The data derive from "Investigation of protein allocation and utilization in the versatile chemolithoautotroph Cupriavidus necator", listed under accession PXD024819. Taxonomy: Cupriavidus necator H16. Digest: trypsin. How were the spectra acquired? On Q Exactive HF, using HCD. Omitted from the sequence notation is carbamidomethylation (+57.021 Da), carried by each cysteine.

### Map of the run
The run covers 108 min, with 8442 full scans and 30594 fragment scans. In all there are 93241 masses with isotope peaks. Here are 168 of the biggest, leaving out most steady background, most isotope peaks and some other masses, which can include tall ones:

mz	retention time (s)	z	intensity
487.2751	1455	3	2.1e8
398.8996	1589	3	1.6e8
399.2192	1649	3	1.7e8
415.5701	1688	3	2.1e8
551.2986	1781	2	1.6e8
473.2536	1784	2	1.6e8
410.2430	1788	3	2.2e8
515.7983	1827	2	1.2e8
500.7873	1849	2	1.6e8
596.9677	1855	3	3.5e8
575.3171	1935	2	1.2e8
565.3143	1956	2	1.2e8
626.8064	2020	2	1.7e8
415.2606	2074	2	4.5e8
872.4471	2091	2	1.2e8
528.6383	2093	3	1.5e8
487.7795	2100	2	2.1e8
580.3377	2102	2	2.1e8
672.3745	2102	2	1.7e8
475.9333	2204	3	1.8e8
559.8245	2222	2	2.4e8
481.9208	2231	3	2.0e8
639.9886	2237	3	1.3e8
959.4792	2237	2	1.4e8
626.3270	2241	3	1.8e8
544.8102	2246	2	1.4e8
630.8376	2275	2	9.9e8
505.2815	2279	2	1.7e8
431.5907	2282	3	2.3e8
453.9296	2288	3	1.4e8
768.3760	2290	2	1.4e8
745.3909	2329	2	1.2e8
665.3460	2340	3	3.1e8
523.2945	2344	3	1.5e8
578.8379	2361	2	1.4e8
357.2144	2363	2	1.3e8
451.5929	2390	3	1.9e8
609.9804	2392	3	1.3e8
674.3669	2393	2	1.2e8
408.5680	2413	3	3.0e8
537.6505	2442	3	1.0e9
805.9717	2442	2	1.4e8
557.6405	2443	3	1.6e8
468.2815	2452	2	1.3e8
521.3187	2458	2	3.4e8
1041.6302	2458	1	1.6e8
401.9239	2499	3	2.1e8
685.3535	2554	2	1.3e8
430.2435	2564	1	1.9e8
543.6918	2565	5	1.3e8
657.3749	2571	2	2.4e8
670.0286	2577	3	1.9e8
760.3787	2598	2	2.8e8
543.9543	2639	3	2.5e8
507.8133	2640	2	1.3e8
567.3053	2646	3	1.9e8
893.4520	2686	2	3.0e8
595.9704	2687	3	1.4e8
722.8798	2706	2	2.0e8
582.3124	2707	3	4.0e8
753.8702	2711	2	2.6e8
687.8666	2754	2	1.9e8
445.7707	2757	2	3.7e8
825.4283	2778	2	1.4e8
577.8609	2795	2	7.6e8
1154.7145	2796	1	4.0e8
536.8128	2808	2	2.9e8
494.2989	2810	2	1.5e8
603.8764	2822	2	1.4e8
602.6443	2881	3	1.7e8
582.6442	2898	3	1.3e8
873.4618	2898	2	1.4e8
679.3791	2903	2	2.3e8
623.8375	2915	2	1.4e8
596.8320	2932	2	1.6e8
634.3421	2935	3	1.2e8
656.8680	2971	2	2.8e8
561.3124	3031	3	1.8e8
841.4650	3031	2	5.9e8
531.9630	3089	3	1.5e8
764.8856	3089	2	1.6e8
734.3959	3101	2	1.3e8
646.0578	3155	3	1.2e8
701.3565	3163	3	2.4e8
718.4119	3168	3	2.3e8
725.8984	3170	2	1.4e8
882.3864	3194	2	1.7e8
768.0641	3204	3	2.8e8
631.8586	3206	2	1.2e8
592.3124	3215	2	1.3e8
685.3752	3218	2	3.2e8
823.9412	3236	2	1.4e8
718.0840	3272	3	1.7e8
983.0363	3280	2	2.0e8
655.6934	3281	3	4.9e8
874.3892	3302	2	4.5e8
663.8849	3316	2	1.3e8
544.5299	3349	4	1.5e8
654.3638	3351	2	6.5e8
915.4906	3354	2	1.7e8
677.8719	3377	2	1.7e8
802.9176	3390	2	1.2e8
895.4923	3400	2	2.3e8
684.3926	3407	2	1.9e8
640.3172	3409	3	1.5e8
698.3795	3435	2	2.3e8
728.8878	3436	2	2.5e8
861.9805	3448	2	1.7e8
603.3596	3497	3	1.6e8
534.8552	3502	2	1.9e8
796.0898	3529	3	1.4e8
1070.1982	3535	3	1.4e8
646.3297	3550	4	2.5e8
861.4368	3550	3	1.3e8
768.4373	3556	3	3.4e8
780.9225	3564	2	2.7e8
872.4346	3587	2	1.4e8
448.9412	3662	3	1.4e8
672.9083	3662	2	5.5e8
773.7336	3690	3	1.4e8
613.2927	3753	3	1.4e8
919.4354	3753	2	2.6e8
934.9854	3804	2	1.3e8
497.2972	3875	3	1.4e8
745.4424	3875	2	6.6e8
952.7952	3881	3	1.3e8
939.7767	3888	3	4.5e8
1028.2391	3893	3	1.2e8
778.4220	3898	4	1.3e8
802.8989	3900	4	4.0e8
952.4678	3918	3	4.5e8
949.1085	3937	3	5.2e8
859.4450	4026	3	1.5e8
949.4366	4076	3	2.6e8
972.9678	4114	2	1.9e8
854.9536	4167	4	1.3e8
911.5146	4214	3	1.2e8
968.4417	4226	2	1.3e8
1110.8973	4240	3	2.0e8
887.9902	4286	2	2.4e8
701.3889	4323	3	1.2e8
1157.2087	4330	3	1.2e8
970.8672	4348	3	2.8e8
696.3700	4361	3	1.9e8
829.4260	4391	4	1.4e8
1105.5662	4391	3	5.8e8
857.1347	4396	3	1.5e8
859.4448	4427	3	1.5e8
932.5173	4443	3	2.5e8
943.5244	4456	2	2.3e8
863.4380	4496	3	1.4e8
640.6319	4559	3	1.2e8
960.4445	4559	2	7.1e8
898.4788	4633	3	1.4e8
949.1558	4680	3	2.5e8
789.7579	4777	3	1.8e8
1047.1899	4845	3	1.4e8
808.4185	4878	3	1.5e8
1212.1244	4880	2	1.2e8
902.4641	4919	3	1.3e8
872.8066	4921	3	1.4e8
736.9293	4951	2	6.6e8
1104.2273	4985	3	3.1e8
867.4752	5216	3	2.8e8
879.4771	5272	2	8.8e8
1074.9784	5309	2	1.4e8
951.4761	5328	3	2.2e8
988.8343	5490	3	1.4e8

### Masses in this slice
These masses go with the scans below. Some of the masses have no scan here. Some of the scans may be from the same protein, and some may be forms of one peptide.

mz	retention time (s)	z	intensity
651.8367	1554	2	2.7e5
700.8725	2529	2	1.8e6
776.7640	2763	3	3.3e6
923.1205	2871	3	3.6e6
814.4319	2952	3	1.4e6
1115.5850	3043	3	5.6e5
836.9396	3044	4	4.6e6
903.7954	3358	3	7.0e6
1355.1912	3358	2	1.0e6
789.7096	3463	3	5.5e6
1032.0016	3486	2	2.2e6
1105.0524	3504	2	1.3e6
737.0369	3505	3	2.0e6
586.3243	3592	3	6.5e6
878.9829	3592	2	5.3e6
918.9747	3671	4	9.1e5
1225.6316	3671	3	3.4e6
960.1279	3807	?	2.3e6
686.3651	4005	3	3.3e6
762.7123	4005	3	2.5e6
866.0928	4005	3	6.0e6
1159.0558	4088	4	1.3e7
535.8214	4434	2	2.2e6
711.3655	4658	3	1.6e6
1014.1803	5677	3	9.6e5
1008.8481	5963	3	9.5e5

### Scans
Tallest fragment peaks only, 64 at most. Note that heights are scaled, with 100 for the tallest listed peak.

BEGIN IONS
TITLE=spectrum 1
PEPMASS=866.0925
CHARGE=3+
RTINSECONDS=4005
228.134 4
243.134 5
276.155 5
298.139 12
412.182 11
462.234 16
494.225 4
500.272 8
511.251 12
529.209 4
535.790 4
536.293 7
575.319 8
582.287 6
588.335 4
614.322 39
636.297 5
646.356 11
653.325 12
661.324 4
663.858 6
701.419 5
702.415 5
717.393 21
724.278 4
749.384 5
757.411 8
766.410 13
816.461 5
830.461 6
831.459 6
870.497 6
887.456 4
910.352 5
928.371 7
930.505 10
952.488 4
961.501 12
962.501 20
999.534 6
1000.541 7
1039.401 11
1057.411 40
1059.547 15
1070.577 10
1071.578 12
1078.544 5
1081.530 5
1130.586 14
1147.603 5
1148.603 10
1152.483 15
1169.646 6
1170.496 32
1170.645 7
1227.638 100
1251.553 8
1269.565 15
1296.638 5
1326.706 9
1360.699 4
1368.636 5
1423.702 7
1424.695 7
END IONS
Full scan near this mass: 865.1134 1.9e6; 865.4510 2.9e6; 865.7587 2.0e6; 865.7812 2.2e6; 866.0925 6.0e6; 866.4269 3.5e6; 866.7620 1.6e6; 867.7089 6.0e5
Peak identities: y2 +EK = 276.155; y3 +W = 462.234; y4 +I = 575.319; y5 +A = 646.356; y6 +A = 717.393; y7 +V = 816.461; y8 +N = 930.505; y9 +E = 1059.547; y10 +A = 1130.586; y11 +P = 1227.638; y11++ = 614.322; y12 +V = 1326.706; y12++ = 663.858; b7 = 724.278; b9 +GF = 928.371; b10 +E = 1057.411; b11 +L = 1170.496; b12 +V = 1269.565; b13 +V = 1368.636; b9-H2O = 910.352; b10-H2O = 1039.401; b11-H2O = 1152.483; b12-H2O = 1251.553; internal-EL = 243.134; internal-PAE = 298.139; internal-PAEN = 412.182; internal-PAENV = 511.251; internal-PAENVA = 582.287
Assignment: TGYTGEDGFELVVPAENVAAIWEK at M+1
Match probability: 0.99
Source protein: Aminomethyltransferase (gcvT, Q0K5P5)

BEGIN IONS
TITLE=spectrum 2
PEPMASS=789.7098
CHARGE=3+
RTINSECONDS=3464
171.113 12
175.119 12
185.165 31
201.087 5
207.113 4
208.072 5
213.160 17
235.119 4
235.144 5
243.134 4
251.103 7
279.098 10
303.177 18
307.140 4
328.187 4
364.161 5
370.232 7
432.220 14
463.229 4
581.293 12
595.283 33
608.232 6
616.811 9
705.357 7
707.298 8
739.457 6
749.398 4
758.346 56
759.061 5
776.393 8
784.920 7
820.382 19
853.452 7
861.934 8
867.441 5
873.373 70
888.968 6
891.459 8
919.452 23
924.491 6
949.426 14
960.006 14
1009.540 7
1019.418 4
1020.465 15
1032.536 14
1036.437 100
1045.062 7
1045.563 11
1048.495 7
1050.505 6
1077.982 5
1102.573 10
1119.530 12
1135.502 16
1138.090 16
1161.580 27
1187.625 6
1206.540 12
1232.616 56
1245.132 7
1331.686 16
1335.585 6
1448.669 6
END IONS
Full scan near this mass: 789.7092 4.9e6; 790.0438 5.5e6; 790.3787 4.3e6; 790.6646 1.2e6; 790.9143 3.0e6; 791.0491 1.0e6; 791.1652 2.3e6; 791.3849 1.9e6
Peak identities: y1 +R = 175.119; y2 +Q = 303.177; y3 +E = 432.220; y4 +Y = 595.283; y5 +Y = 758.346; y6 +D = 873.373; y7 +Y = 1036.437; y8 +V = 1135.502; y9 +A = 1206.540; y10 +E = 1335.585; y11 +L = 1448.669; y16++ = 1020.465; y17++ +D = 1077.982; b2 +IV = 213.160; b3 +D = 328.187; b7 = 820.382; b8 +V = 919.452; b9 +L = 1032.536; b10 +E = 1161.580; b10++ = 581.293; b11 +A = 1232.616; b11++ = 616.811; b12 +V = 1331.686; y7-NH3 = 1019.418; a2 = 185.165; a8 = 891.459; internal-AV = 171.113; internal-EA = 201.087; internal-PH = 235.119; internal-LE = 243.134; internal-YD-CO = 251.103; internal-YD = 279.098; internal-EPH = 364.161; internal-PHEV = 463.229; internal-PHEVLE = 705.357
Assignment: IVDEPHEVLEAVYDYYEQR
Match probability: 0.99
Source protein: AMP nucleosidase (H16_A2742, Q0K850)

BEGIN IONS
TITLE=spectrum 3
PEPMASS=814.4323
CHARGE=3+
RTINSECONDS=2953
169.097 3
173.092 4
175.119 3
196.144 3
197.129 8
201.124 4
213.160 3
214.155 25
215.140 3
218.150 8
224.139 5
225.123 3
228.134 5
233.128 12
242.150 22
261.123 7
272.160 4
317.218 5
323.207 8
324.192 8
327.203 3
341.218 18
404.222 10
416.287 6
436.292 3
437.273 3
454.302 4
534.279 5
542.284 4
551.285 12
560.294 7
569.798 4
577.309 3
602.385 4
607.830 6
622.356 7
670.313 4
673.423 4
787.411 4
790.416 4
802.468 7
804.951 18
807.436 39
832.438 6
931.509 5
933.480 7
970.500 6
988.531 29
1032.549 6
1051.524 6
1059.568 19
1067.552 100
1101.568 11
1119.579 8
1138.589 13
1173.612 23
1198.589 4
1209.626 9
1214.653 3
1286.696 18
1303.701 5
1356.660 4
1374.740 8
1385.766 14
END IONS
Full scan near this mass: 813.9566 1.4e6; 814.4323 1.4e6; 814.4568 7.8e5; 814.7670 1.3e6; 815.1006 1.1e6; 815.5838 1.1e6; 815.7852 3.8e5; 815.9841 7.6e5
Peak identities: y1 +R = 175.119; y7 = 807.436; y7++ = 404.222; y8 +Y = 970.500; y9 +P = 1067.552; y9++ = 534.279; y10 +A = 1138.589; y10++ = 569.798; y11 +A = 1209.626; b8 = 933.480; b9 +V = 1032.549; b10 +S = 1119.579; b10++ = 560.294; b12 +LA = 1303.701; b13 +A = 1374.740; y7-NH3 = 790.416; b2-H2O = 225.123; b7-H2O = 787.411; b10-H2O = 1101.568; b10-H2O++ = 551.285; b11-H2O = 1214.653; b11-H2O++ = 607.830; a2 = 215.140; internal-AP = 169.097; internal-SL = 201.124; internal-IN = 228.134; internal-PY-CO = 233.128; internal-PY = 261.123; internal-SLA = 272.160; internal-PHTIQ = 577.309
Assignment: EINPHTIQVSLAAPYPGTTLYR
Match probability: 0.90
Source protein: Hopanoid biosynthesis associated radical SAM protein HpnJ (hpnJ, Q0JZ70)
Probable co-eluting peptide: QIVLNAGEEASVVVAK, charge 2, m/z 813.96; its peaks: y2 = 218.150; b2 = 242.150; y3 = 317.218; b3 = 341.218; y4 = 416.287; b4 = 454.302; y6 = 602.385; y7 = 673.423; y8 = 802.468; y9 = 931.509; y10 = 988.531; y11 = 1059.568; y12 = 1173.612; y13 = 1286.696; y14 = 1385.766

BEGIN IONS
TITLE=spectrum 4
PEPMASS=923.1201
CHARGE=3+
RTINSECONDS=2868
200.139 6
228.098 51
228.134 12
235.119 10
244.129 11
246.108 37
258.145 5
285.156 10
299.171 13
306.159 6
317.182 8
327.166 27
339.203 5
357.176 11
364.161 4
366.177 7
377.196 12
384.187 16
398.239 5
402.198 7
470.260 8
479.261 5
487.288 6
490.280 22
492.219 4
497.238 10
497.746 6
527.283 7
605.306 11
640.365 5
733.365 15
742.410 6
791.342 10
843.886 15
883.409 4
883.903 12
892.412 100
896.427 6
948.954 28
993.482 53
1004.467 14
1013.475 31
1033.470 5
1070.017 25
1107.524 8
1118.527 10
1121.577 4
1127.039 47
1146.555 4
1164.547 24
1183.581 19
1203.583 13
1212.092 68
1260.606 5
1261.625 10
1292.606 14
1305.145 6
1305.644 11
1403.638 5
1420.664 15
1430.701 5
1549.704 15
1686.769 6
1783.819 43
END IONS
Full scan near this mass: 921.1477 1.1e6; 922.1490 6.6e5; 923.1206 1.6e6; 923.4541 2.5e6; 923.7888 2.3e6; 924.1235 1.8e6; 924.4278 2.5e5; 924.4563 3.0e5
Peak identities: y2 +MR = 306.159; y3 +A = 377.196; y4 +I = 490.280; y5 +D = 605.306; y6 +Q = 733.365; y7 +Y = 896.427; y8 +P = 993.482; y9 +N = 1107.524; y10 +G = 1164.547; y11 +Q = 1292.606; y12 +Q = 1420.664; y13 +E = 1549.704; y14 +H = 1686.769; y14++ = 843.886; y15 +P = 1783.819; y15++ = 892.412; y16++ +L = 948.954; y17++ +E = 1013.475; y18++ +I = 1070.017; y19++ +N = 1127.039; y20++ +L = 1183.581; y21++ +G = 1212.092; y22++ +V = 1261.625; y23++ +S = 1305.145; b3 +SAS = 246.108; b5 +VG = 402.198; b8 +LNI = 742.410; y12-NH3 = 1403.638; y15-H2O++ = 883.409; y15-NH3++ = 883.903; y17-H2O++ = 1004.467; y19-NH3++ = 1118.527; y21-NH3++ = 1203.583; b3-H2O = 228.098; b4-H2O = 327.166; b5-H2O = 384.187; internal-LN-CO = 200.139; internal-LN = 228.134; internal-PH = 235.119; internal-SVG = 244.129; internal-ASV = 258.145; internal-GLN = 285.156; internal-NIE = 357.176; internal-PHE = 364.161; internal-GLNI = 398.239; internal-LNIE = 470.260; internal-PHEQ = 492.219; y23++ isotope = 1305.644
Assignment: SASVGLNIELPHEQQGNPYQDIAMR
Match probability: 0.99
Source protein: AMP nucleosidase (H16_A2742, Q0K850)

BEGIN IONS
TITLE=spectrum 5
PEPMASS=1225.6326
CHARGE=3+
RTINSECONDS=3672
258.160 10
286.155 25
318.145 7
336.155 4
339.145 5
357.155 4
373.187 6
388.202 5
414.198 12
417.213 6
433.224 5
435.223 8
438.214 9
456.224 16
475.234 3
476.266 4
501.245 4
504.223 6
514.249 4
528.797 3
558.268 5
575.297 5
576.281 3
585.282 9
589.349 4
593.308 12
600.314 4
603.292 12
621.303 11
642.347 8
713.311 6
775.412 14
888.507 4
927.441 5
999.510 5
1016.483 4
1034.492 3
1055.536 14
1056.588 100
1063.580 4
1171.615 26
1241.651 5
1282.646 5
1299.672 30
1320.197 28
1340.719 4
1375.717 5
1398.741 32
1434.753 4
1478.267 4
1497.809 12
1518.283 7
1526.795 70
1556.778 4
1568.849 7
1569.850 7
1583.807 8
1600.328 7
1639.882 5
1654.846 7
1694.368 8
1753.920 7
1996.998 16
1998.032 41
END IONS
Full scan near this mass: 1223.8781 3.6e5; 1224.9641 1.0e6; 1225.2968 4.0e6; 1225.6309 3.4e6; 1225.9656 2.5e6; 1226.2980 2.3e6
Peak identities: y4 = 476.266; y5 +I = 589.349; y7 +GE = 775.412; y10 +PAL = 1056.588; y10++ = 528.797; y11 +D = 1171.615; y12 +Q = 1299.672; y13 +V = 1398.741; y14 +V = 1497.809; y15 +A = 1568.849; y16 +A = 1639.882; y17 +N = 1753.920; y19 +PF = 1998.032; y20++ +K = 1063.580; y25++ = 1320.197; y27++ +TQ = 1434.753; y29++ +PS = 1526.795; y30++ +F = 1600.328; y32++ +ST = 1694.368; b2 +VW = 286.155; b3 +S = 373.187; b5 +TF = 621.303; b9 = 1034.492; y12-NH3 = 1282.646; y26-NH3++ = 1375.717; y29-NH3++ = 1518.283; b4-H2O = 456.224; b5-H2O = 603.292; b9-H2O = 1016.483; a2 = 258.160; a5 = 593.308; internal-STF-H2O = 318.145; internal-STF = 336.155; internal-PSTQ = 414.198; internal-PFNAA = 501.245; internal-PSDTL = 514.249; internal-PFNAAV = 600.314; internal-PSDTLK = 642.347; y15 isotope = 1569.850
Assignment: VWSTFPSTQPSDTLKPFNAAVVQDPALGEIMVAR at M+2
Match probability: 0.60
Not ruled out: VWSTFPSTQPSDTLKPFNAAVVQDPAIGEIMVAR at M+2 (confidence 0.35)
I/L variants: identical fragment masses.
Source protein: Aminomethyltransferase (gcvT, Q0K5P5)

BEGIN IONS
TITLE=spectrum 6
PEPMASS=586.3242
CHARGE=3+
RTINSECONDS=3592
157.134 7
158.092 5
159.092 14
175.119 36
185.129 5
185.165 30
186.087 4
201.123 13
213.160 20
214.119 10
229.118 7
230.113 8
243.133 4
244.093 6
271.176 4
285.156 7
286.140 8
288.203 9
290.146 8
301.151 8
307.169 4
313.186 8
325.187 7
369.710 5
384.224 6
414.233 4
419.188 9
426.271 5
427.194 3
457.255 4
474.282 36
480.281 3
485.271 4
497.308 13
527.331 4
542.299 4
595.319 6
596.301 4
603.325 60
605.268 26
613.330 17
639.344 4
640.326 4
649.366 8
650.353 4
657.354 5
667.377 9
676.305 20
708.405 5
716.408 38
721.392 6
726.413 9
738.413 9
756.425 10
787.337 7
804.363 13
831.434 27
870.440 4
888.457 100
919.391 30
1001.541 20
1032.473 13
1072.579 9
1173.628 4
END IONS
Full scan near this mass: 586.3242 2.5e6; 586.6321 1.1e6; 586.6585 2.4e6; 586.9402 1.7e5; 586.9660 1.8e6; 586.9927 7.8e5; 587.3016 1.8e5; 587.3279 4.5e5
Peak identities: y1 +R = 175.119; y2 +I = 288.203; y3 +W = 474.282; y4 +E = 603.325; y5 +I = 716.408; y6 +D = 831.434; y7 +G = 888.457; y8 +L = 1001.541; y9 +A = 1072.579; y10 +T = 1173.628; b2 +LV = 213.160; b4 +VN = 426.271; b5 +A = 497.308; b8 +STA = 756.425; y1-NH3 = 158.092; y2-NH3 = 271.176; y3-NH3 = 457.255; y7-H2O = 870.440; b5-NH3 = 480.281; b7-H2O = 667.377; b8-H2O = 738.413; a2 = 185.165; internal-AL-CO = 157.134; internal-AL = 185.129; internal-NA = 186.087; internal-DI-CO = 201.123; internal-VN = 214.119; internal-DI = 229.118; internal-IE = 243.133; internal-VNA = 285.156; internal-LGD = 286.140; internal-VVN = 313.186; internal-VVNA = 384.224; internal-IEWI = 542.299; imm. W = 159.092
Assignment: LVVNASTALGDIEWIR
Match probability: 0.99
Source protein: Aminomethyltransferase (gcvT, Q0K5P5)

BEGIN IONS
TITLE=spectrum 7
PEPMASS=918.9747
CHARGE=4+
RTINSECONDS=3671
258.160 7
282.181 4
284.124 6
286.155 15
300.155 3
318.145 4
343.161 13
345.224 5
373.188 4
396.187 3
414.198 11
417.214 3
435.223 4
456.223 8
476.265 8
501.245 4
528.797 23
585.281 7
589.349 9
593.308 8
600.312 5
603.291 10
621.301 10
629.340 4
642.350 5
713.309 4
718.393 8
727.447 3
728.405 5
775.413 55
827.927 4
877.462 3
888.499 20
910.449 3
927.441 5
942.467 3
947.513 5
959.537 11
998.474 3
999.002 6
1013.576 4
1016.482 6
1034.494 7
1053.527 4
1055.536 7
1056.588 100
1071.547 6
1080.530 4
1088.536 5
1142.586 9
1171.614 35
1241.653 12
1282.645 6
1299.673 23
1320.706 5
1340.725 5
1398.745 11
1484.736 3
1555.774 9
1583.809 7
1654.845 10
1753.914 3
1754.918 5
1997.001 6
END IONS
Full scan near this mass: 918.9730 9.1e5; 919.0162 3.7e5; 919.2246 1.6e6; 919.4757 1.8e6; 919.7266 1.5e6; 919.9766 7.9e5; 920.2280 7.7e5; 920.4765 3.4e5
Peak identities: y3 +VAR = 345.224; y4 +M = 476.265; y5 +I = 589.349; y6 +E = 718.393; y7 +G = 775.413; y8 +L = 888.499; y9 +A = 959.537; y10 +P = 1056.588; y10++ = 528.797; y11 +D = 1171.614; y12 +Q = 1299.673; y13 +V = 1398.745; y17 = 1753.914; y17++ = 877.462; b2 +VW = 286.155; b3 +S = 373.188; b5 +TF = 621.301; b9 = 1034.494; b20++ = 1088.536; y12-NH3 = 1282.645; b4-H2O = 456.223; b5-H2O = 603.291; b9-H2O = 1016.482; a2 = 258.160; a5 = 593.308; internal-PAL = 282.181; internal-DPA = 284.124; internal-LGE = 300.155; internal-VQD = 343.161; internal-PSTQ = 414.198; internal-PFNAA = 501.245; internal-PFNAAV = 600.312; internal-PSDTLK = 642.350; y17 isotope = 1754.918
Assignment: VWSTFPSTQPSDTLKPFNAAVVQDPALGEIMVAR
Match probability: 0.65
Not ruled out: VWSTFPSTQPSDTLKPFNAAVVQDPAIGEIMVAR (confidence 0.35)
I/L variants: identical fragment masses.
Source protein: Aminomethyltransferase (gcvT, Q0K5P5)

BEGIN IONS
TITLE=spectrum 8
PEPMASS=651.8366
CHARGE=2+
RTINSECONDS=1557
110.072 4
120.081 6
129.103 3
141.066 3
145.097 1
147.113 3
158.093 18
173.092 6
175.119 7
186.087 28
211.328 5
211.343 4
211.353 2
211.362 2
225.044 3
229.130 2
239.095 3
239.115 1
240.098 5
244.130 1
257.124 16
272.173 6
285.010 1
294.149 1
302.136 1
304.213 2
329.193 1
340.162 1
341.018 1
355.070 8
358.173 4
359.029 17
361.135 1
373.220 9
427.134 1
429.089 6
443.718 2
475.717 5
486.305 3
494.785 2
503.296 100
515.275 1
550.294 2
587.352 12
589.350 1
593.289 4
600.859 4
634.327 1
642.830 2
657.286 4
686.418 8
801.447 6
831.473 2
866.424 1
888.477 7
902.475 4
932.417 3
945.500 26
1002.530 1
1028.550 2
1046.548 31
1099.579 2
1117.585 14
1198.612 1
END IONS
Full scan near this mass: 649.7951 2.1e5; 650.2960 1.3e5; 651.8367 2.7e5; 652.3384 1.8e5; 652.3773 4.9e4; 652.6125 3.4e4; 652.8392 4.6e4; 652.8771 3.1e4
Peak identities: y1 +R = 175.119; y2 +P = 272.173; y3 +T = 373.220; y4 +I = 486.305; y5 +T = 587.352; y6 +V = 686.418; y7 +D = 801.447; y8 +S = 888.477; y9 +G = 945.500; y10 +T = 1046.548; y11 +A = 1117.585; b2 +NA = 186.087; b3 +A = 257.124; b4 +T = 358.173; y11-H2O = 1099.579; y11-H2O++ = 550.294; b3-H2O = 239.115; b3-NH3 = 240.098; b4-H2O = 340.162; a2 = 158.093; a3 = 229.130; p-H2O++ = 642.830; internal-AT-CO = 145.097; internal-AT = 173.092; internal-AAT = 244.130; internal-SDV = 302.136; internal-TGSD = 361.135
Assignment: NAATGSDVTITPR
Match probability: 0.99
Source protein: Aminomethyltransferase (gcvT, Q0K5P5)

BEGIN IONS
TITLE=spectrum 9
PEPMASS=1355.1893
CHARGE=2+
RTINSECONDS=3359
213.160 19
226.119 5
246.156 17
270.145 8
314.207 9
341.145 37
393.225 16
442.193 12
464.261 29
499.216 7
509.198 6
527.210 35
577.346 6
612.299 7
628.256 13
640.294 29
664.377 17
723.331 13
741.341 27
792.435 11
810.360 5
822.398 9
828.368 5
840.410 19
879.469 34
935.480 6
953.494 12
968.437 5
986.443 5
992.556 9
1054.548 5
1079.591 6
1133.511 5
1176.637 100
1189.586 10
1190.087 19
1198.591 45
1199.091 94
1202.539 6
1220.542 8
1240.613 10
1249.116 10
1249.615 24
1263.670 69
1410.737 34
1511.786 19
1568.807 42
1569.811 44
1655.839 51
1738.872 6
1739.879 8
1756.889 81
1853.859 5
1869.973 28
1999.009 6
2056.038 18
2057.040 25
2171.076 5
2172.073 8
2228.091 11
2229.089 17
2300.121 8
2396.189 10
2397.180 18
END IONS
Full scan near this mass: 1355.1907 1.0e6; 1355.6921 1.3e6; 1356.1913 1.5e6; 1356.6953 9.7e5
Peak identities: y2 +AR = 246.156; y3 +F = 393.225; y4 +A = 464.261; y5 +I = 577.346; y6 +S = 664.377; y7 +Q = 792.435; y8 +S = 879.469; y9 +L = 992.556; y10 +S = 1079.591; y11 +P = 1176.637; y12 +S = 1263.670; y13 +F = 1410.737; y14 +T = 1511.786; y15 +G = 1568.807; y16 +S = 1655.839; y17 +T = 1756.889; y18 +I = 1869.973; y19 +E = 1999.009; y20 +G = 2056.038; y21 +D = 2171.076; y22 +G = 2228.091; y24 +PA = 2396.189; y25++ +T = 1249.116; b2 +VI = 213.160; b3 +T = 314.207; b9 = 840.410; b10 +I = 953.494; b11 +T = 1054.548; b13 +SG = 1198.591; y17-H2O = 1738.872; y24-H2O++ = 1189.586; y24-NH3++ = 1190.087; b9-H2O = 822.398; b23-NH3 = 2229.089; b24-NH3 = 2300.121; internal-PAG = 226.119; internal-TPA = 270.145; internal-PAGD = 341.145; internal-PAGDGE = 527.210; y25++ isotope = 1249.615; y15 isotope = 1569.811; y17-H2O isotope = 1739.879; y20 isotope = 2057.040; y21 isotope = 2172.073; y24 isotope = 2397.180
Assignment: VITPAGDGEITSGTFSPSLSQSIAFAR
Match probability: 0.99
Source protein: Aminomethyltransferase (gcvT, Q0K5P5)

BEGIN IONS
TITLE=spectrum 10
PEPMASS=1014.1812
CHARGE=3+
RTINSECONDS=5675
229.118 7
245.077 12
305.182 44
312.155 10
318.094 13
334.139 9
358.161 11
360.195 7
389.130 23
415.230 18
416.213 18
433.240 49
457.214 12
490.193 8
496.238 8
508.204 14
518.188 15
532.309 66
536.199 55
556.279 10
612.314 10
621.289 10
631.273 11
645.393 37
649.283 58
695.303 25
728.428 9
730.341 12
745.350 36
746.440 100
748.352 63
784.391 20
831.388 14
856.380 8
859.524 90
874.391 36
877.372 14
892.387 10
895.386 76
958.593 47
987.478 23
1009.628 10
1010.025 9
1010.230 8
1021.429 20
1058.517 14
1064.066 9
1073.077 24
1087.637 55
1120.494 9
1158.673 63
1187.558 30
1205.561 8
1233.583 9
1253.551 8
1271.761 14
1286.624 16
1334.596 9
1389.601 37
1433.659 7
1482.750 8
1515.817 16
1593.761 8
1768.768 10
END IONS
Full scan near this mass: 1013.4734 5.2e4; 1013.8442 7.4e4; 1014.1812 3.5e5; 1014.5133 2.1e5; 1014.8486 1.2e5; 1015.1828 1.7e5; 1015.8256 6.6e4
Peak identities: y3 +TGK = 305.182; y4 +Q = 433.240; y5 +V = 532.309; y6 +L = 645.393; y7 +T = 746.440; y8 +L = 859.524; y9 +V = 958.593; y10 +E = 1087.637; y11 +A = 1158.673; y12 +L = 1271.761; y14 +DE = 1515.817; y21++ = 1073.077; b3 +N(+0.98)SD = 318.094; b4 +A = 389.130; b5 +F = 536.199; b6 +I = 649.283; b7 +V = 748.352; b8 +M(+15.99) = 895.386; b12 = 1253.551; b17 = 1768.768; y4-H2O = 415.230; y4-NH3 = 416.213; y7-H2O = 728.428; y21-H2O++ = 1064.066; b5-H2O = 518.188; b6-H2O = 631.273; b7-H2O = 730.341; b8-CH4SO = 831.388; b8-H2O = 877.372; a5 = 508.204; a6 = 621.289; internal-LD = 229.118; internal-DE = 245.077; internal-DAF = 334.139; internal-LDE = 358.161; internal-IVM(+15.99) = 360.195
Assignment: N(+0.98)SDAFIVM(+15.99)PGGFGTLDELAEVLTLVQTGK at M+1
Match probability: 0.90
Source protein: AMP nucleosidase (H16_A2742, Q0K850)

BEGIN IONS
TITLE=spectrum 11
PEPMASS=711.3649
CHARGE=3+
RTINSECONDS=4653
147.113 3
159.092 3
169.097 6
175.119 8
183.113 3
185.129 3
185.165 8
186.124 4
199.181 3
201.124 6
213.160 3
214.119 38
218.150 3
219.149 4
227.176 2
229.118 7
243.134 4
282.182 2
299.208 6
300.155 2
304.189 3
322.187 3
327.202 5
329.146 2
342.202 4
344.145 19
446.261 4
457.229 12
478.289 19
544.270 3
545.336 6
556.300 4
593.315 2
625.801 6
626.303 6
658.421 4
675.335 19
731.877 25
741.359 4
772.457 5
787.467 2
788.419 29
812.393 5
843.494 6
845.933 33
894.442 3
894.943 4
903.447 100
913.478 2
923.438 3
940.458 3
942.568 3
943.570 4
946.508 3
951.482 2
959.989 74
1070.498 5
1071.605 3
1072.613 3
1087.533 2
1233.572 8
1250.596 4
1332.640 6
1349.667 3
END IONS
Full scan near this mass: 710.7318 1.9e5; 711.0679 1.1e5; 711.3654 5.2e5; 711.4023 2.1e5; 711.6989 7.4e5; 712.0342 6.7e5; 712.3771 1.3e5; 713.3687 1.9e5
Peak identities: y1 +R = 175.119; y2 +F = 322.187; y3 +R = 478.289; y4 +D = 593.315; y7 +FAE = 940.458; y8 +F = 1087.533; y8++ = 544.270; y9 +Y = 1250.596; y9++ = 625.801; y10 +V = 1349.667; y10++ = 675.335; y11++ +I = 731.877; y12++ +L = 788.419; y13++ +D = 845.933; y14++ +D = 903.447; y15++ +I = 959.989; b3 +GGV = 214.119; b4 +I = 327.202; y7-NH3 = 923.438; y8-NH3 = 1070.498; y9-NH3 = 1233.572; y10-NH3 = 1332.640; y14-H2O++ = 894.442; y15-NH3++ = 951.482; a3 = 186.124; a4 = 299.208; internal-VI-CO = 185.165; internal-LI-CO = 199.181; internal-ID-CO = 201.124; internal-VI = 213.160; internal-LI = 227.176; internal-ID = 229.118; internal-DLI = 342.202; internal-IDD = 344.145; internal-IDDL = 457.229; y9++ isotope = 626.303; y14-H2O++ isotope = 894.943
Assignment: GGVIDDLIVYFFAEDRFR
Match probability: 0.99
Source protein: Aminomethyltransferase (gcvT, Q0K5P5)

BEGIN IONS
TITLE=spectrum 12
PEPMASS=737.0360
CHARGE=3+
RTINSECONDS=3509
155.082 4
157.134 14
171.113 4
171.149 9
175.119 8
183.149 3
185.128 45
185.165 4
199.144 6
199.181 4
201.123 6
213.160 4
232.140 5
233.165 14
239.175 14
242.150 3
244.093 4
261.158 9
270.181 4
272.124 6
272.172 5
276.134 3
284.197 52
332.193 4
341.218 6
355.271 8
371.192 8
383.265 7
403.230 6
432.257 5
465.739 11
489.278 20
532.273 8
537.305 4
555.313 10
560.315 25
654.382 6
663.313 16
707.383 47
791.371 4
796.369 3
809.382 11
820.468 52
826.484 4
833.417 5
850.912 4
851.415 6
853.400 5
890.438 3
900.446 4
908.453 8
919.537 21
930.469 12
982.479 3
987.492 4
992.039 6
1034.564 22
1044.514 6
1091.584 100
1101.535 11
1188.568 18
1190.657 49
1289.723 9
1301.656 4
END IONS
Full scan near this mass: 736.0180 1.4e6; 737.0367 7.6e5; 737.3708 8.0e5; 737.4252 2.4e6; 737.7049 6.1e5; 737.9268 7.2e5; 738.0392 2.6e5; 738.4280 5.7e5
Peak identities: y3 +ANK = 332.193; y4 +A = 403.230; y5 +E = 532.273; y6 +M = 663.313; y8 +GI = 833.417; y9 +P = 930.469; y9++ = 465.739; y10 +G = 987.492; y11 +G = 1044.514; y12 +G = 1101.535; y13 +S = 1188.568; y14 +I = 1301.656; b2 +LF = 261.158; b8 = 809.382; b9 +V = 908.453; b8-H2O = 791.371; b9-H2O = 890.438; a2 = 233.165
Assignment: LFSDAGFAVISGGGPGIMEAANK
Match probability: 0.99
Source protein: AMP nucleosidase (H16_A2742, Q0K850)
Probable co-eluting peptide: LAVVGDVLFAGSIGR, charge 2, m/z 737.42; its peaks: y1 = 175.119; b2 = 185.128; y2 = 232.140; b3 = 284.197; b4 = 383.265; y4 = 432.257; y5 = 489.278; b6 = 555.313; y6 = 560.315; b7 = 654.382; y7 = 707.383; y8 = 820.468; y9 = 919.537; y10 = 1034.564; y11 = 1091.584; y12 = 1190.657; y13 = 1289.723

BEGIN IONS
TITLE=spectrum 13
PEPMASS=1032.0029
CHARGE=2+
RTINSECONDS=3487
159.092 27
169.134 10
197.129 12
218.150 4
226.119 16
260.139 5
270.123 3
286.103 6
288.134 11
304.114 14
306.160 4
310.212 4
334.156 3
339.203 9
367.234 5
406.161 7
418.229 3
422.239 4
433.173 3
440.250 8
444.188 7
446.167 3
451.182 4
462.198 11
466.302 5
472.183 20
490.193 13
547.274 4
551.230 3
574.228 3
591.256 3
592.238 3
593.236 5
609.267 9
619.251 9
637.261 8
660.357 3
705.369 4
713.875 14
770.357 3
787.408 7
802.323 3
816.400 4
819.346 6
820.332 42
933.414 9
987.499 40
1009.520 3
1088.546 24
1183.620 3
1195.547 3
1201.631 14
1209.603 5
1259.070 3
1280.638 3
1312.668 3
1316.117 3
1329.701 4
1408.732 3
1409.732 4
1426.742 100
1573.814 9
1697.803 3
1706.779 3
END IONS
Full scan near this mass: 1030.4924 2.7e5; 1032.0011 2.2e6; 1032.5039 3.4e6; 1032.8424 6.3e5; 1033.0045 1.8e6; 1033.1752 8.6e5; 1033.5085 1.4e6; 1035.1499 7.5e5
Peak identities: y2 +AK = 218.150; y4 +AE = 418.229; y5 +E = 547.274; y6 +L = 660.357; y9 +PTE = 987.499; y10 +T = 1088.546; y11 +L = 1201.631; y12 +Q = 1329.701; y13 +P = 1426.742; y13++ = 713.875; y14 +F = 1573.814; y14++ = 787.408; b3 +SDT = 304.114; b4 +W = 490.193; b5 +F = 637.261; y11-H2O = 1183.620; y12-NH3 = 1312.668; y13-H2O = 1408.732; y13-NH3++ = 705.369; b3-H2O = 286.103; b4-H2O = 472.183; b5-H2O = 619.251; a4 = 462.198; a5 = 609.267; internal-PQ = 226.119; internal-TW-CO = 260.139; internal-TW-H2O = 270.123; internal-TW = 288.134; internal-WF-CO = 306.160; internal-WF = 334.156; internal-PQL = 339.203; internal-PQLT = 440.250; imm. W = 159.092; y13-H2O isotope = 1409.732
Assignment: SDTWFPQLTPTELEAEAK
Match probability: 0.99
Source protein: Lipoprotein (E6A55_11710, A0AAE6DGJ9)

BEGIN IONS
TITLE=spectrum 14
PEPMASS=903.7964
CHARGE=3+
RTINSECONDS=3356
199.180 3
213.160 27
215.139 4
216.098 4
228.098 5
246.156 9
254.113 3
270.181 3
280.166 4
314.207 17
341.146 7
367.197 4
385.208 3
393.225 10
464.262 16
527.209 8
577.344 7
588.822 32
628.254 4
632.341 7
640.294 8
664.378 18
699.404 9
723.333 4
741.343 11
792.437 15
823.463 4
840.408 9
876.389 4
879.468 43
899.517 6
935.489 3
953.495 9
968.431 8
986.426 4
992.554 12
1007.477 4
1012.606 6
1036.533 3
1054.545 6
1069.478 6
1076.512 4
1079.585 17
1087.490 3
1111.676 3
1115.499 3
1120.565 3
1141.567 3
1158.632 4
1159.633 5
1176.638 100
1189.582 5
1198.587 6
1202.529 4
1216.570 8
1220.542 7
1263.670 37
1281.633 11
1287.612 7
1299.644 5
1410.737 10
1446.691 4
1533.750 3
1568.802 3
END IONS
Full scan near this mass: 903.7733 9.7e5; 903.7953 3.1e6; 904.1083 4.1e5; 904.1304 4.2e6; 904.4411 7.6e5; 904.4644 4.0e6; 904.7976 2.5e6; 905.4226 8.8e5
The same neutral mass as scan 9, in a different charge state and at about the same time. Shared peaks include scan 9's y7, y8, y9, y10, y11, y12, y13 and y15.
Peak identities: y2 +AR = 246.156; y3 +F = 393.225; y4 +A = 464.262; y5 +I = 577.344; y6 +S = 664.378; y7 +Q = 792.437; y8 +S = 879.468; y9 +L = 992.554; y10 +S = 1079.585; y11 +P = 1176.638; y11++ = 588.822; y12 +S = 1263.670; y12++ = 632.341; y13 +F = 1410.737; y15 +GT = 1568.802; y18++ +ITS = 935.489; b2 +VI = 213.160; b3 +T = 314.207; b9 = 840.408; b10 +I = 953.495; b11 +T = 1054.545; b12 +S = 1141.567; b13 +G = 1198.587; b14 +T = 1299.644; b16 +FS = 1533.750; y11-H2O = 1158.632; y24-H2O++ = 1189.582; b11-H2O = 1036.533; b14-H2O = 1281.633; internal-IT = 215.139; internal-SQ = 216.098; internal-PAGD = 341.146; internal-SPSL = 385.208; internal-PAGDGE = 527.209; y11-H2O isotope = 1159.633
Assignment: VITPAGDGEITSGTFSPSLSQSIAFAR
Match probability: 0.99
Source protein: Aminomethyltransferase (gcvT, Q0K5P5)

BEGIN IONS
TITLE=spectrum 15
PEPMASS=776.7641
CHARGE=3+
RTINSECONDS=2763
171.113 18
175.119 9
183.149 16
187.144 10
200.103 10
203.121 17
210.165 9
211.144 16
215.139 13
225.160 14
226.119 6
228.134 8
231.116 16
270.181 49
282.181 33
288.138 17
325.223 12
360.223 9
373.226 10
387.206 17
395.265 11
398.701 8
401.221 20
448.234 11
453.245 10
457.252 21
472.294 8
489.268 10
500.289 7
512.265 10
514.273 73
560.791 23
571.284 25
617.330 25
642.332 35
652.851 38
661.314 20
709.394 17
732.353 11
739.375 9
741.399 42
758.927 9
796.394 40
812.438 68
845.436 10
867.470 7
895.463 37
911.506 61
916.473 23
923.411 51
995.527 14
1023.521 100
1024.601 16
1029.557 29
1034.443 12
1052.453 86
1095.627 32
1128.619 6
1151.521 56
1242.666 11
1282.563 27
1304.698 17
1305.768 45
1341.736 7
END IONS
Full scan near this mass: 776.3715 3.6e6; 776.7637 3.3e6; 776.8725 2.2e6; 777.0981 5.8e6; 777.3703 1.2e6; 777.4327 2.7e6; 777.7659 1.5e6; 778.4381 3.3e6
Peak identities: y1 +R = 175.119; y4 +PNA = 457.252; y5 +G = 514.273; y6 +Q = 642.332; y7 +V = 741.399; y8 +A = 812.438; y9 +V = 911.506; y11 +AI = 1095.627; y13 +PL = 1305.768; b5 = 571.284; b7 +PA = 739.375; b8 +G = 796.394; b8++ = 398.701; b9 +V = 895.463; b9++ = 448.234; b10 +Q = 1023.521; b10++ = 512.265; b11++ +P = 560.791; b12++ +L = 617.330; b13 +A = 1304.698; b13++ = 652.851; b14++ +I = 709.394; b15++ +V = 758.927; a9 = 867.470; a10 = 995.527; internal-PL-CO = 183.149; internal-PL = 211.144; internal-QP = 226.119; internal-VQ = 228.134; internal-PLA = 282.181; internal-PLAI = 395.265; internal-PAGVQ = 453.245
Assignment: REDVAPAGVQPLAIVAVQGPNAR
Match probability: 0.99
Source protein: Aminomethyltransferase (gcvT, Q0K5P5)
Probable co-eluting peptide: IGVMVEFDGDEAAAK, charge 2, m/z 776.37; its peaks: b2 = 171.113; b3 = 270.181; y4 = 360.223; b4 = 401.221; y5 = 489.268; b5 = 500.289; y7 = 661.314; y9 = 923.411; y10 = 1052.453; y11 = 1151.521; y12 = 1282.563

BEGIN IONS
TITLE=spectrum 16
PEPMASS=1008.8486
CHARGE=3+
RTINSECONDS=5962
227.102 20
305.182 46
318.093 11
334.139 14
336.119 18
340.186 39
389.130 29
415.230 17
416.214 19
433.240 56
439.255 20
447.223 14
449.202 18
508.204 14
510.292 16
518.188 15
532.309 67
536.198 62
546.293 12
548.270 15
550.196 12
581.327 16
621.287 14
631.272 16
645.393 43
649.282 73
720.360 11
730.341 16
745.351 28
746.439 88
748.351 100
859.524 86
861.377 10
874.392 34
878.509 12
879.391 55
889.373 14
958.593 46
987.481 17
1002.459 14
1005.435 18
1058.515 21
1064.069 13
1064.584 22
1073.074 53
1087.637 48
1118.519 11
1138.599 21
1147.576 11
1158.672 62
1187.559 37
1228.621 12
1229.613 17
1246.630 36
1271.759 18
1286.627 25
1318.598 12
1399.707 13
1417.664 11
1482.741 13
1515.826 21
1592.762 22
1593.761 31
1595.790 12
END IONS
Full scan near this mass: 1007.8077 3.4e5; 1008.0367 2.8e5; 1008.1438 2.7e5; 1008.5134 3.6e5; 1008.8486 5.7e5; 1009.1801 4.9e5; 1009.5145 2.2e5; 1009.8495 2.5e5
Peak identities: y3 +TGK = 305.182; y4 +Q = 433.240; y5 +V = 532.309; y6 +L = 645.393; y7 +T = 746.439; y8 +L = 859.524; y9 +V = 958.593; y10 +E = 1087.637; y11 +A = 1158.672; y12 +L = 1271.759; y14 +DE = 1515.826; y21++ = 1073.074; y22++ +M = 1138.599; b3 +N(+0.98)SD = 318.093; b4 +A = 389.130; b5 +F = 536.198; b6 +I = 649.282; b7 +V = 748.351; b8 +M = 879.391; y4-H2O = 415.230; y4-NH3 = 416.214; y21-H2O++ = 1064.069; b5-H2O = 518.188; b6-H2O = 631.272; b7-H2O = 730.341; b8-H2O = 861.377; a5 = 508.204; a6 = 621.287; a7 = 720.360; internal-DAF = 334.139; internal-DAFI = 447.223
Assignment: N(+0.98)SDAFIVMPGGFGTLDELAEVLTLVQTGK at M+1
Match probability: 0.90
Source protein: AMP nucleosidase (H16_A2742, Q0K850)

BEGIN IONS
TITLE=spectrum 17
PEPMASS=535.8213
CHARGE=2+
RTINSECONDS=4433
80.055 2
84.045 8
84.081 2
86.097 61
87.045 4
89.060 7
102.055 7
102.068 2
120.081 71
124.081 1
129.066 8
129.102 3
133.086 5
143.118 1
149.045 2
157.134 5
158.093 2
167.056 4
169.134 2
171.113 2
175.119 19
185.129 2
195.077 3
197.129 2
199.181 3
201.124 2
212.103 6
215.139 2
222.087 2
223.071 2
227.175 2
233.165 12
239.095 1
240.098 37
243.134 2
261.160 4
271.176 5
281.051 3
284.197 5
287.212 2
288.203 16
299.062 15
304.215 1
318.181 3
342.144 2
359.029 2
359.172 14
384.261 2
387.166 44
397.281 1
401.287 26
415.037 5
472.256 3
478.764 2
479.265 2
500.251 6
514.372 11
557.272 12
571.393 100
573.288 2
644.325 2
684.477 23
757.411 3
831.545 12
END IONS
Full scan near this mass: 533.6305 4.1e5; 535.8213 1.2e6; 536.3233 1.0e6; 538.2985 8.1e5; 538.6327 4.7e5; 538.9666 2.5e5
Peak identities: y1 +R = 175.119; y2 +L = 288.203; y3 +I = 401.287; y4 +L = 514.372; y5 +G = 571.393; y6 +L = 684.477; y7 +F = 831.545; b2 +(-17.03)-QQ = 240.098; b3 +F = 387.166; b4 +L = 500.251; b5 +G = 557.272; y1-NH3 = 158.093; y2-NH3 = 271.176; y3-NH3 = 384.261; b2-H2O = 222.087; b2-NH3 = 223.071; a1 = 84.045; a2 = 212.103; a3 = 359.172; a4 = 472.256; internal-LG-CO = 143.118; internal-LG = 171.113; internal-LI-CO = 199.181; internal-LI = 227.175; internal-FL-CO = 233.165; internal-FL = 261.160; internal-LGL = 284.197; internal-FLG = 318.181; internal-LGLI = 397.281; imm. L/I = 86.097; imm. F = 120.081
Assignment: (-17.03)-QQFLGLILR
Match probability: 0.99
Source protein: Aminomethyltransferase (gcvT, Q0K5P5)

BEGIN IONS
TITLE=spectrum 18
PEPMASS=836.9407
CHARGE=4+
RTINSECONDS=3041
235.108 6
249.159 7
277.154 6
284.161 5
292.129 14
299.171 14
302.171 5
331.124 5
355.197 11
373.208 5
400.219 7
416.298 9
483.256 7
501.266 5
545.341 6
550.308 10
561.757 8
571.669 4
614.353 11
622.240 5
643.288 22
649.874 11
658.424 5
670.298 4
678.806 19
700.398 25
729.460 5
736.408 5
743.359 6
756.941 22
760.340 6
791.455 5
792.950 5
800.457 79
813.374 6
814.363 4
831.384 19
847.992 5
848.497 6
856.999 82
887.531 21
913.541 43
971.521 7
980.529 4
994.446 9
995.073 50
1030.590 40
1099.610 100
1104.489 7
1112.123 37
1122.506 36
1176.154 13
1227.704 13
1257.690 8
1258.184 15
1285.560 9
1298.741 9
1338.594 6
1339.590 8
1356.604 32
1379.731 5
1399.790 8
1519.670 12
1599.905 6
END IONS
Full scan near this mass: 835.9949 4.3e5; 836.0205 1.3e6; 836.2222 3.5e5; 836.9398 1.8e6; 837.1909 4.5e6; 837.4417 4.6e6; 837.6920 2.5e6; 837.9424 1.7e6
Peak identities: y3 +LRK = 416.298; y4 +E = 545.341; y5 +L = 658.424; y6 +A = 729.460; y8 +GT = 887.531; y10 +PD = 1099.610; y10++ = 550.308; y11 +K = 1227.704; y11++ = 614.353; y12 +A = 1298.741; y12++ = 649.874; y13 +T = 1399.790; y13++ = 700.398; y14++ +L = 756.941; y15 +S = 1599.905; y15++ = 800.457; y16++ +I = 856.999; y16+++ = 571.669; y17++ +L = 913.541; y18++ +Y = 995.073; y19++ +A = 1030.590; y20++ +Y = 1112.123; y21++ +Q = 1176.154; y22++ +Y = 1257.690; b3 +IGQ = 299.171; b4 +T = 400.219; b5 +T = 501.266; b9 = 831.384; b10 +Y = 994.446; b11 +Q = 1122.506; b12 +Y = 1285.560; b13 +A = 1356.604; b14 +Y = 1519.670; y15-H2O++ = 791.455; y16-H2O++ = 847.992; b5-H2O = 483.256; b9-H2O = 813.374; b9-NH3 = 814.363; b11-H2O = 1104.489; b13-H2O = 1338.594; b13-NH3 = 1339.590; internal-YA = 235.108; internal-YL-CO = 249.159; internal-YL = 277.154; internal-SLT-H2O = 284.161; internal-YQ = 292.129; internal-SLT = 302.171; internal-SGGE = 331.124; internal-SLTA = 373.208; y16-H2O++ isotope = 848.497; y22++ isotope = 1258.184
Assignment: IGQTTSGGEYQYAYLISLTAKPDGTALELRK
Match probability: 0.99
Source protein: Lipoprotein (E6A55_11710, A0AAE6DGJ9)

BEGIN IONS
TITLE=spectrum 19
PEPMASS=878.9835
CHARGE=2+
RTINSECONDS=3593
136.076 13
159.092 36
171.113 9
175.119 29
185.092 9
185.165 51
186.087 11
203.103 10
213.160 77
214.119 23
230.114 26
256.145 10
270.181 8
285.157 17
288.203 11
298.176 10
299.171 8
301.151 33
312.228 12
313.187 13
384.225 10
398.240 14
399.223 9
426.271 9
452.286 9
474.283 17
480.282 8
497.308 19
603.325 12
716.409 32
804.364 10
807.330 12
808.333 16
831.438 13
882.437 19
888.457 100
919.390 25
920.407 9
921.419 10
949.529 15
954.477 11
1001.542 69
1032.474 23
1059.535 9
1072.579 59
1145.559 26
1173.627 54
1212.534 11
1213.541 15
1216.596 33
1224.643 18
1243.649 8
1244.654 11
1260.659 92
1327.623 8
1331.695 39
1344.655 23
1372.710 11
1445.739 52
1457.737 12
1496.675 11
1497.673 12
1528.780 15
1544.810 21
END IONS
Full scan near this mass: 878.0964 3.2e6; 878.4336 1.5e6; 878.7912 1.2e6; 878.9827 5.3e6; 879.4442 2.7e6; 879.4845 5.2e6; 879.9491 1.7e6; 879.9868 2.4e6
Same neutral mass as scan 6, at another charge and at about the same time. Recurring here: that scan's y3, y4, y5, y6, y7, y8, y9 and y10.
Peak identities: y1 +R = 175.119; y2 +I = 288.203; y3 +W = 474.283; y4 +E = 603.325; y5 +I = 716.409; y6 +D = 831.438; y7 +G = 888.457; y8 +L = 1001.542; y9 +A = 1072.579; y10 +T = 1173.627; y11 +S = 1260.659; y12 +A = 1331.695; y13 +N = 1445.739; y14 +V = 1544.810; b2 +LV = 213.160; b3 +V = 312.228; b4 +N = 426.271; b5 +A = 497.308; b5-NH3 = 480.282; a2 = 185.165; internal-LG = 171.113; internal-NA = 186.087; internal-VN = 214.119; internal-VNA = 285.157; internal-VVN = 313.187; internal-VVNA = 384.225; internal-LGDI = 399.223; imm. W = 159.092
Assignment: LVVNASTALGDIEWIR
Match probability: 0.99
Source protein: Aminomethyltransferase (gcvT, Q0K5P5)

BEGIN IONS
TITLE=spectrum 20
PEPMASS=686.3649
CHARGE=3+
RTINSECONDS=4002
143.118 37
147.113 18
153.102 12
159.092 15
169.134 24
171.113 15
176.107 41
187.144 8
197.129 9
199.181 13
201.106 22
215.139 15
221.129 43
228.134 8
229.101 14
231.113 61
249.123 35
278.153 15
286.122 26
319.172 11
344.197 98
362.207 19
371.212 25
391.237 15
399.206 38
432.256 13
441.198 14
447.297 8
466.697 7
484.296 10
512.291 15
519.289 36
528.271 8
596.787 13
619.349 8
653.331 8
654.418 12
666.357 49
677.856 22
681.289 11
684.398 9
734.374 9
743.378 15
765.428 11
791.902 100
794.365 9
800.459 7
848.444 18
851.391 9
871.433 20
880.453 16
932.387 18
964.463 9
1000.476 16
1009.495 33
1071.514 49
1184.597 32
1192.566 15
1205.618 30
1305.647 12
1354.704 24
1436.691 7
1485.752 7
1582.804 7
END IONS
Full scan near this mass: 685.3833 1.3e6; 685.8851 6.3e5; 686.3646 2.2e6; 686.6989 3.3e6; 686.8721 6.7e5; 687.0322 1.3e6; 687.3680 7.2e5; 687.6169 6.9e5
Peak identities: y1 +K = 147.113; y2 +M = 278.153; y3 +L = 391.237; y5 +LD = 619.349; y6 +D = 734.374; y7 +H = 871.433; y8 +E = 1000.476; y9 +A = 1071.514; y10 +I = 1184.597; y12 +GL = 1354.704; y12++ = 677.856; y13 +M = 1485.752; y13++ = 743.378; y14 +P = 1582.804; y14++ = 791.902; y15++ +L = 848.444; b2 +FT = 249.123; b3 +L = 362.207; b2-H2O = 231.113; b3-H2O = 344.197; a2 = 221.129; internal-GL-CO = 143.118; internal-GL = 171.113; internal-TL-CO = 187.144; internal-TL-H2O = 197.129; internal-PM-CO = 201.106; internal-TL = 215.139; internal-PM = 229.101; internal-PMG = 286.122; internal-LPMG = 399.206; internal-PMGLI = 512.291
Assignment: FTLLPMGLIAEHDLDLMK
Match probability: 0.99
Source protein: AMP nucleosidase (H16_A2742, Q0K850)

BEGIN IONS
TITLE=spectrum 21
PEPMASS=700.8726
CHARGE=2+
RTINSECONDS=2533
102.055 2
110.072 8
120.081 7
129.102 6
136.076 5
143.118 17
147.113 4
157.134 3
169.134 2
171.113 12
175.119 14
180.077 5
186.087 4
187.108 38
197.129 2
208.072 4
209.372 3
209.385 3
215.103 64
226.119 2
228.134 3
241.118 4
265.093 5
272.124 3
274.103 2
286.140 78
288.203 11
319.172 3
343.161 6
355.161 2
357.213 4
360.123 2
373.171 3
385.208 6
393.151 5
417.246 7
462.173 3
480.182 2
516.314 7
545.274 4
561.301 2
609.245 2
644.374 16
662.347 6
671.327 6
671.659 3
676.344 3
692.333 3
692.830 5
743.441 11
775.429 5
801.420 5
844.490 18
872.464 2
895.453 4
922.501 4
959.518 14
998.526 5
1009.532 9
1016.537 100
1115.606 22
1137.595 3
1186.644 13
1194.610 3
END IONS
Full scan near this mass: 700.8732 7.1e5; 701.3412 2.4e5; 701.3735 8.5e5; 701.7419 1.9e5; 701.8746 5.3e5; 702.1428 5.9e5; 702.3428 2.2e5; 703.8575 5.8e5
Peak identities: y1 +R = 175.119; y2 +I = 288.203; y3 +E = 417.246; y4 +V = 516.314; y5 +Q = 644.374; y6 +V = 743.441; y7 +T = 844.490; y8 +D = 959.518; y9 +G = 1016.537; y10 +V = 1115.606; y11 +A = 1186.644; b2 +DV = 215.103; b3 +A = 286.140; b4 +V = 385.208; y9-H2O = 998.526; a2 = 187.108; a4 = 357.213; internal-VA-CO = 143.118; internal-VA = 171.113; internal-VQ = 228.134; internal-VGD = 272.124; internal-GDT = 274.103; internal-AVGD = 343.161; internal-VGDT = 373.171; imm. E = 102.055
Assignment: DVAVGDTVQVEIR
Match probability: 0.99
Source protein: Aminomethyltransferase (gcvT, Q0K5P5)

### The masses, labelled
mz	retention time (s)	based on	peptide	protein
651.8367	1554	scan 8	NAATGSDVTITPR	gcvT
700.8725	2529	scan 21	DVAVGDTVQVEIR	gcvT
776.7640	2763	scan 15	REDVAPAGVQPLAIVAVQGPNAR	gcvT
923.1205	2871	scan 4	SASVGLNIELPHEQQGNPYQDIAMR	AMP nucleosidase (Q0K850)
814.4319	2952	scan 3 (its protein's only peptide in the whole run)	EINPHTIQVSLAAPYPGTTLYR	hpnJ (rests on one peptide)
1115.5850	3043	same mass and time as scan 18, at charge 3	IGQTTSGGEYQYAYLISLTAKPDGTALELRK	Lipoprotein (A0AAE6DGJ9)
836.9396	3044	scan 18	IGQTTSGGEYQYAYLISLTAKPDGTALELRK	Lipoprotein (A0AAE6DGJ9)
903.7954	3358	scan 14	VITPAGDGEITSGTFSPSLSQSIAFAR	gcvT
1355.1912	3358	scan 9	VITPAGDGEITSGTFSPSLSQSIAFAR	gcvT
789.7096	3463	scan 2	IVDEPHEVLEAVYDYYEQR	AMP nucleosidase (Q0K850)
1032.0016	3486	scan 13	SDTWFPQLTPTELEAEAK	Lipoprotein (A0AAE6DGJ9)
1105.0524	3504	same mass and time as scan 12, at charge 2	LFSDAGFAVISGGGPGIMEAANK	AMP nucleosidase (Q0K850)
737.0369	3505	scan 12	LFSDAGFAVISGGGPGIMEAANK	AMP nucleosidase (Q0K850)
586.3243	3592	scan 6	LVVNASTALGDIEWIR	gcvT
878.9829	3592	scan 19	LVVNASTALGDIEWIR	gcvT
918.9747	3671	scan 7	VWSTFPSTQPSDTLKPFNAAVVQDPALGEIMVAR (I or L uncertain)	gcvT
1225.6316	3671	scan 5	VWSTFPSTQPSDTLKPFNAAVVQDPALGEIMVAR at M+2 (I or L uncertain)	gcvT
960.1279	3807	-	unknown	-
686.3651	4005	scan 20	FTLLPMGLIAEHDLDLMK	AMP nucleosidase (Q0K850)
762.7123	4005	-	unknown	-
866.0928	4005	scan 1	TGYTGEDGFELVVPAENVAAIWEK at M+1	gcvT
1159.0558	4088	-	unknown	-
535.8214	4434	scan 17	(-17.03)-QQFLGLILR	gcvT
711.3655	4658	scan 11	GGVIDDLIVYFFAEDRFR	gcvT
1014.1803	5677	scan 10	N(+0.98)SDAFIVM(+15.99)PGGFGTLDELAEVLTLVQTGK at M+1	AMP nucleosidase (Q0K850)
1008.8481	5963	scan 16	N(+0.98)SDAFIVMPGGFGTLDELAEVLTLVQTGK at M+1	AMP nucleosidase (Q0K850)

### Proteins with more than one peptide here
- Scans 1, 5, 6, 7, 8, 9, 11, 14, 15, 17, 19 and 21: 9 peptides of Aminomethyltransferase (gcvT, Q0K5P5). These scans cover residues 94-127, 130-165, 168-225, 291-299, 311-337 and 341-353 of its 375 residues.
- Scans 2, 4, 10, 12, 16 and 20: 5 peptides of AMP nucleosidase (H16_A2742, Q0K850). These scans cover residues 146-168, 175-199, 213-241 and 264-300 of its 315 residues.
- Scans 13 and 18: 2 peptides of Lipoprotein (E6A55_11710, A0AAE6DGJ9). These scans cover residues 72-120 of its 126 residues.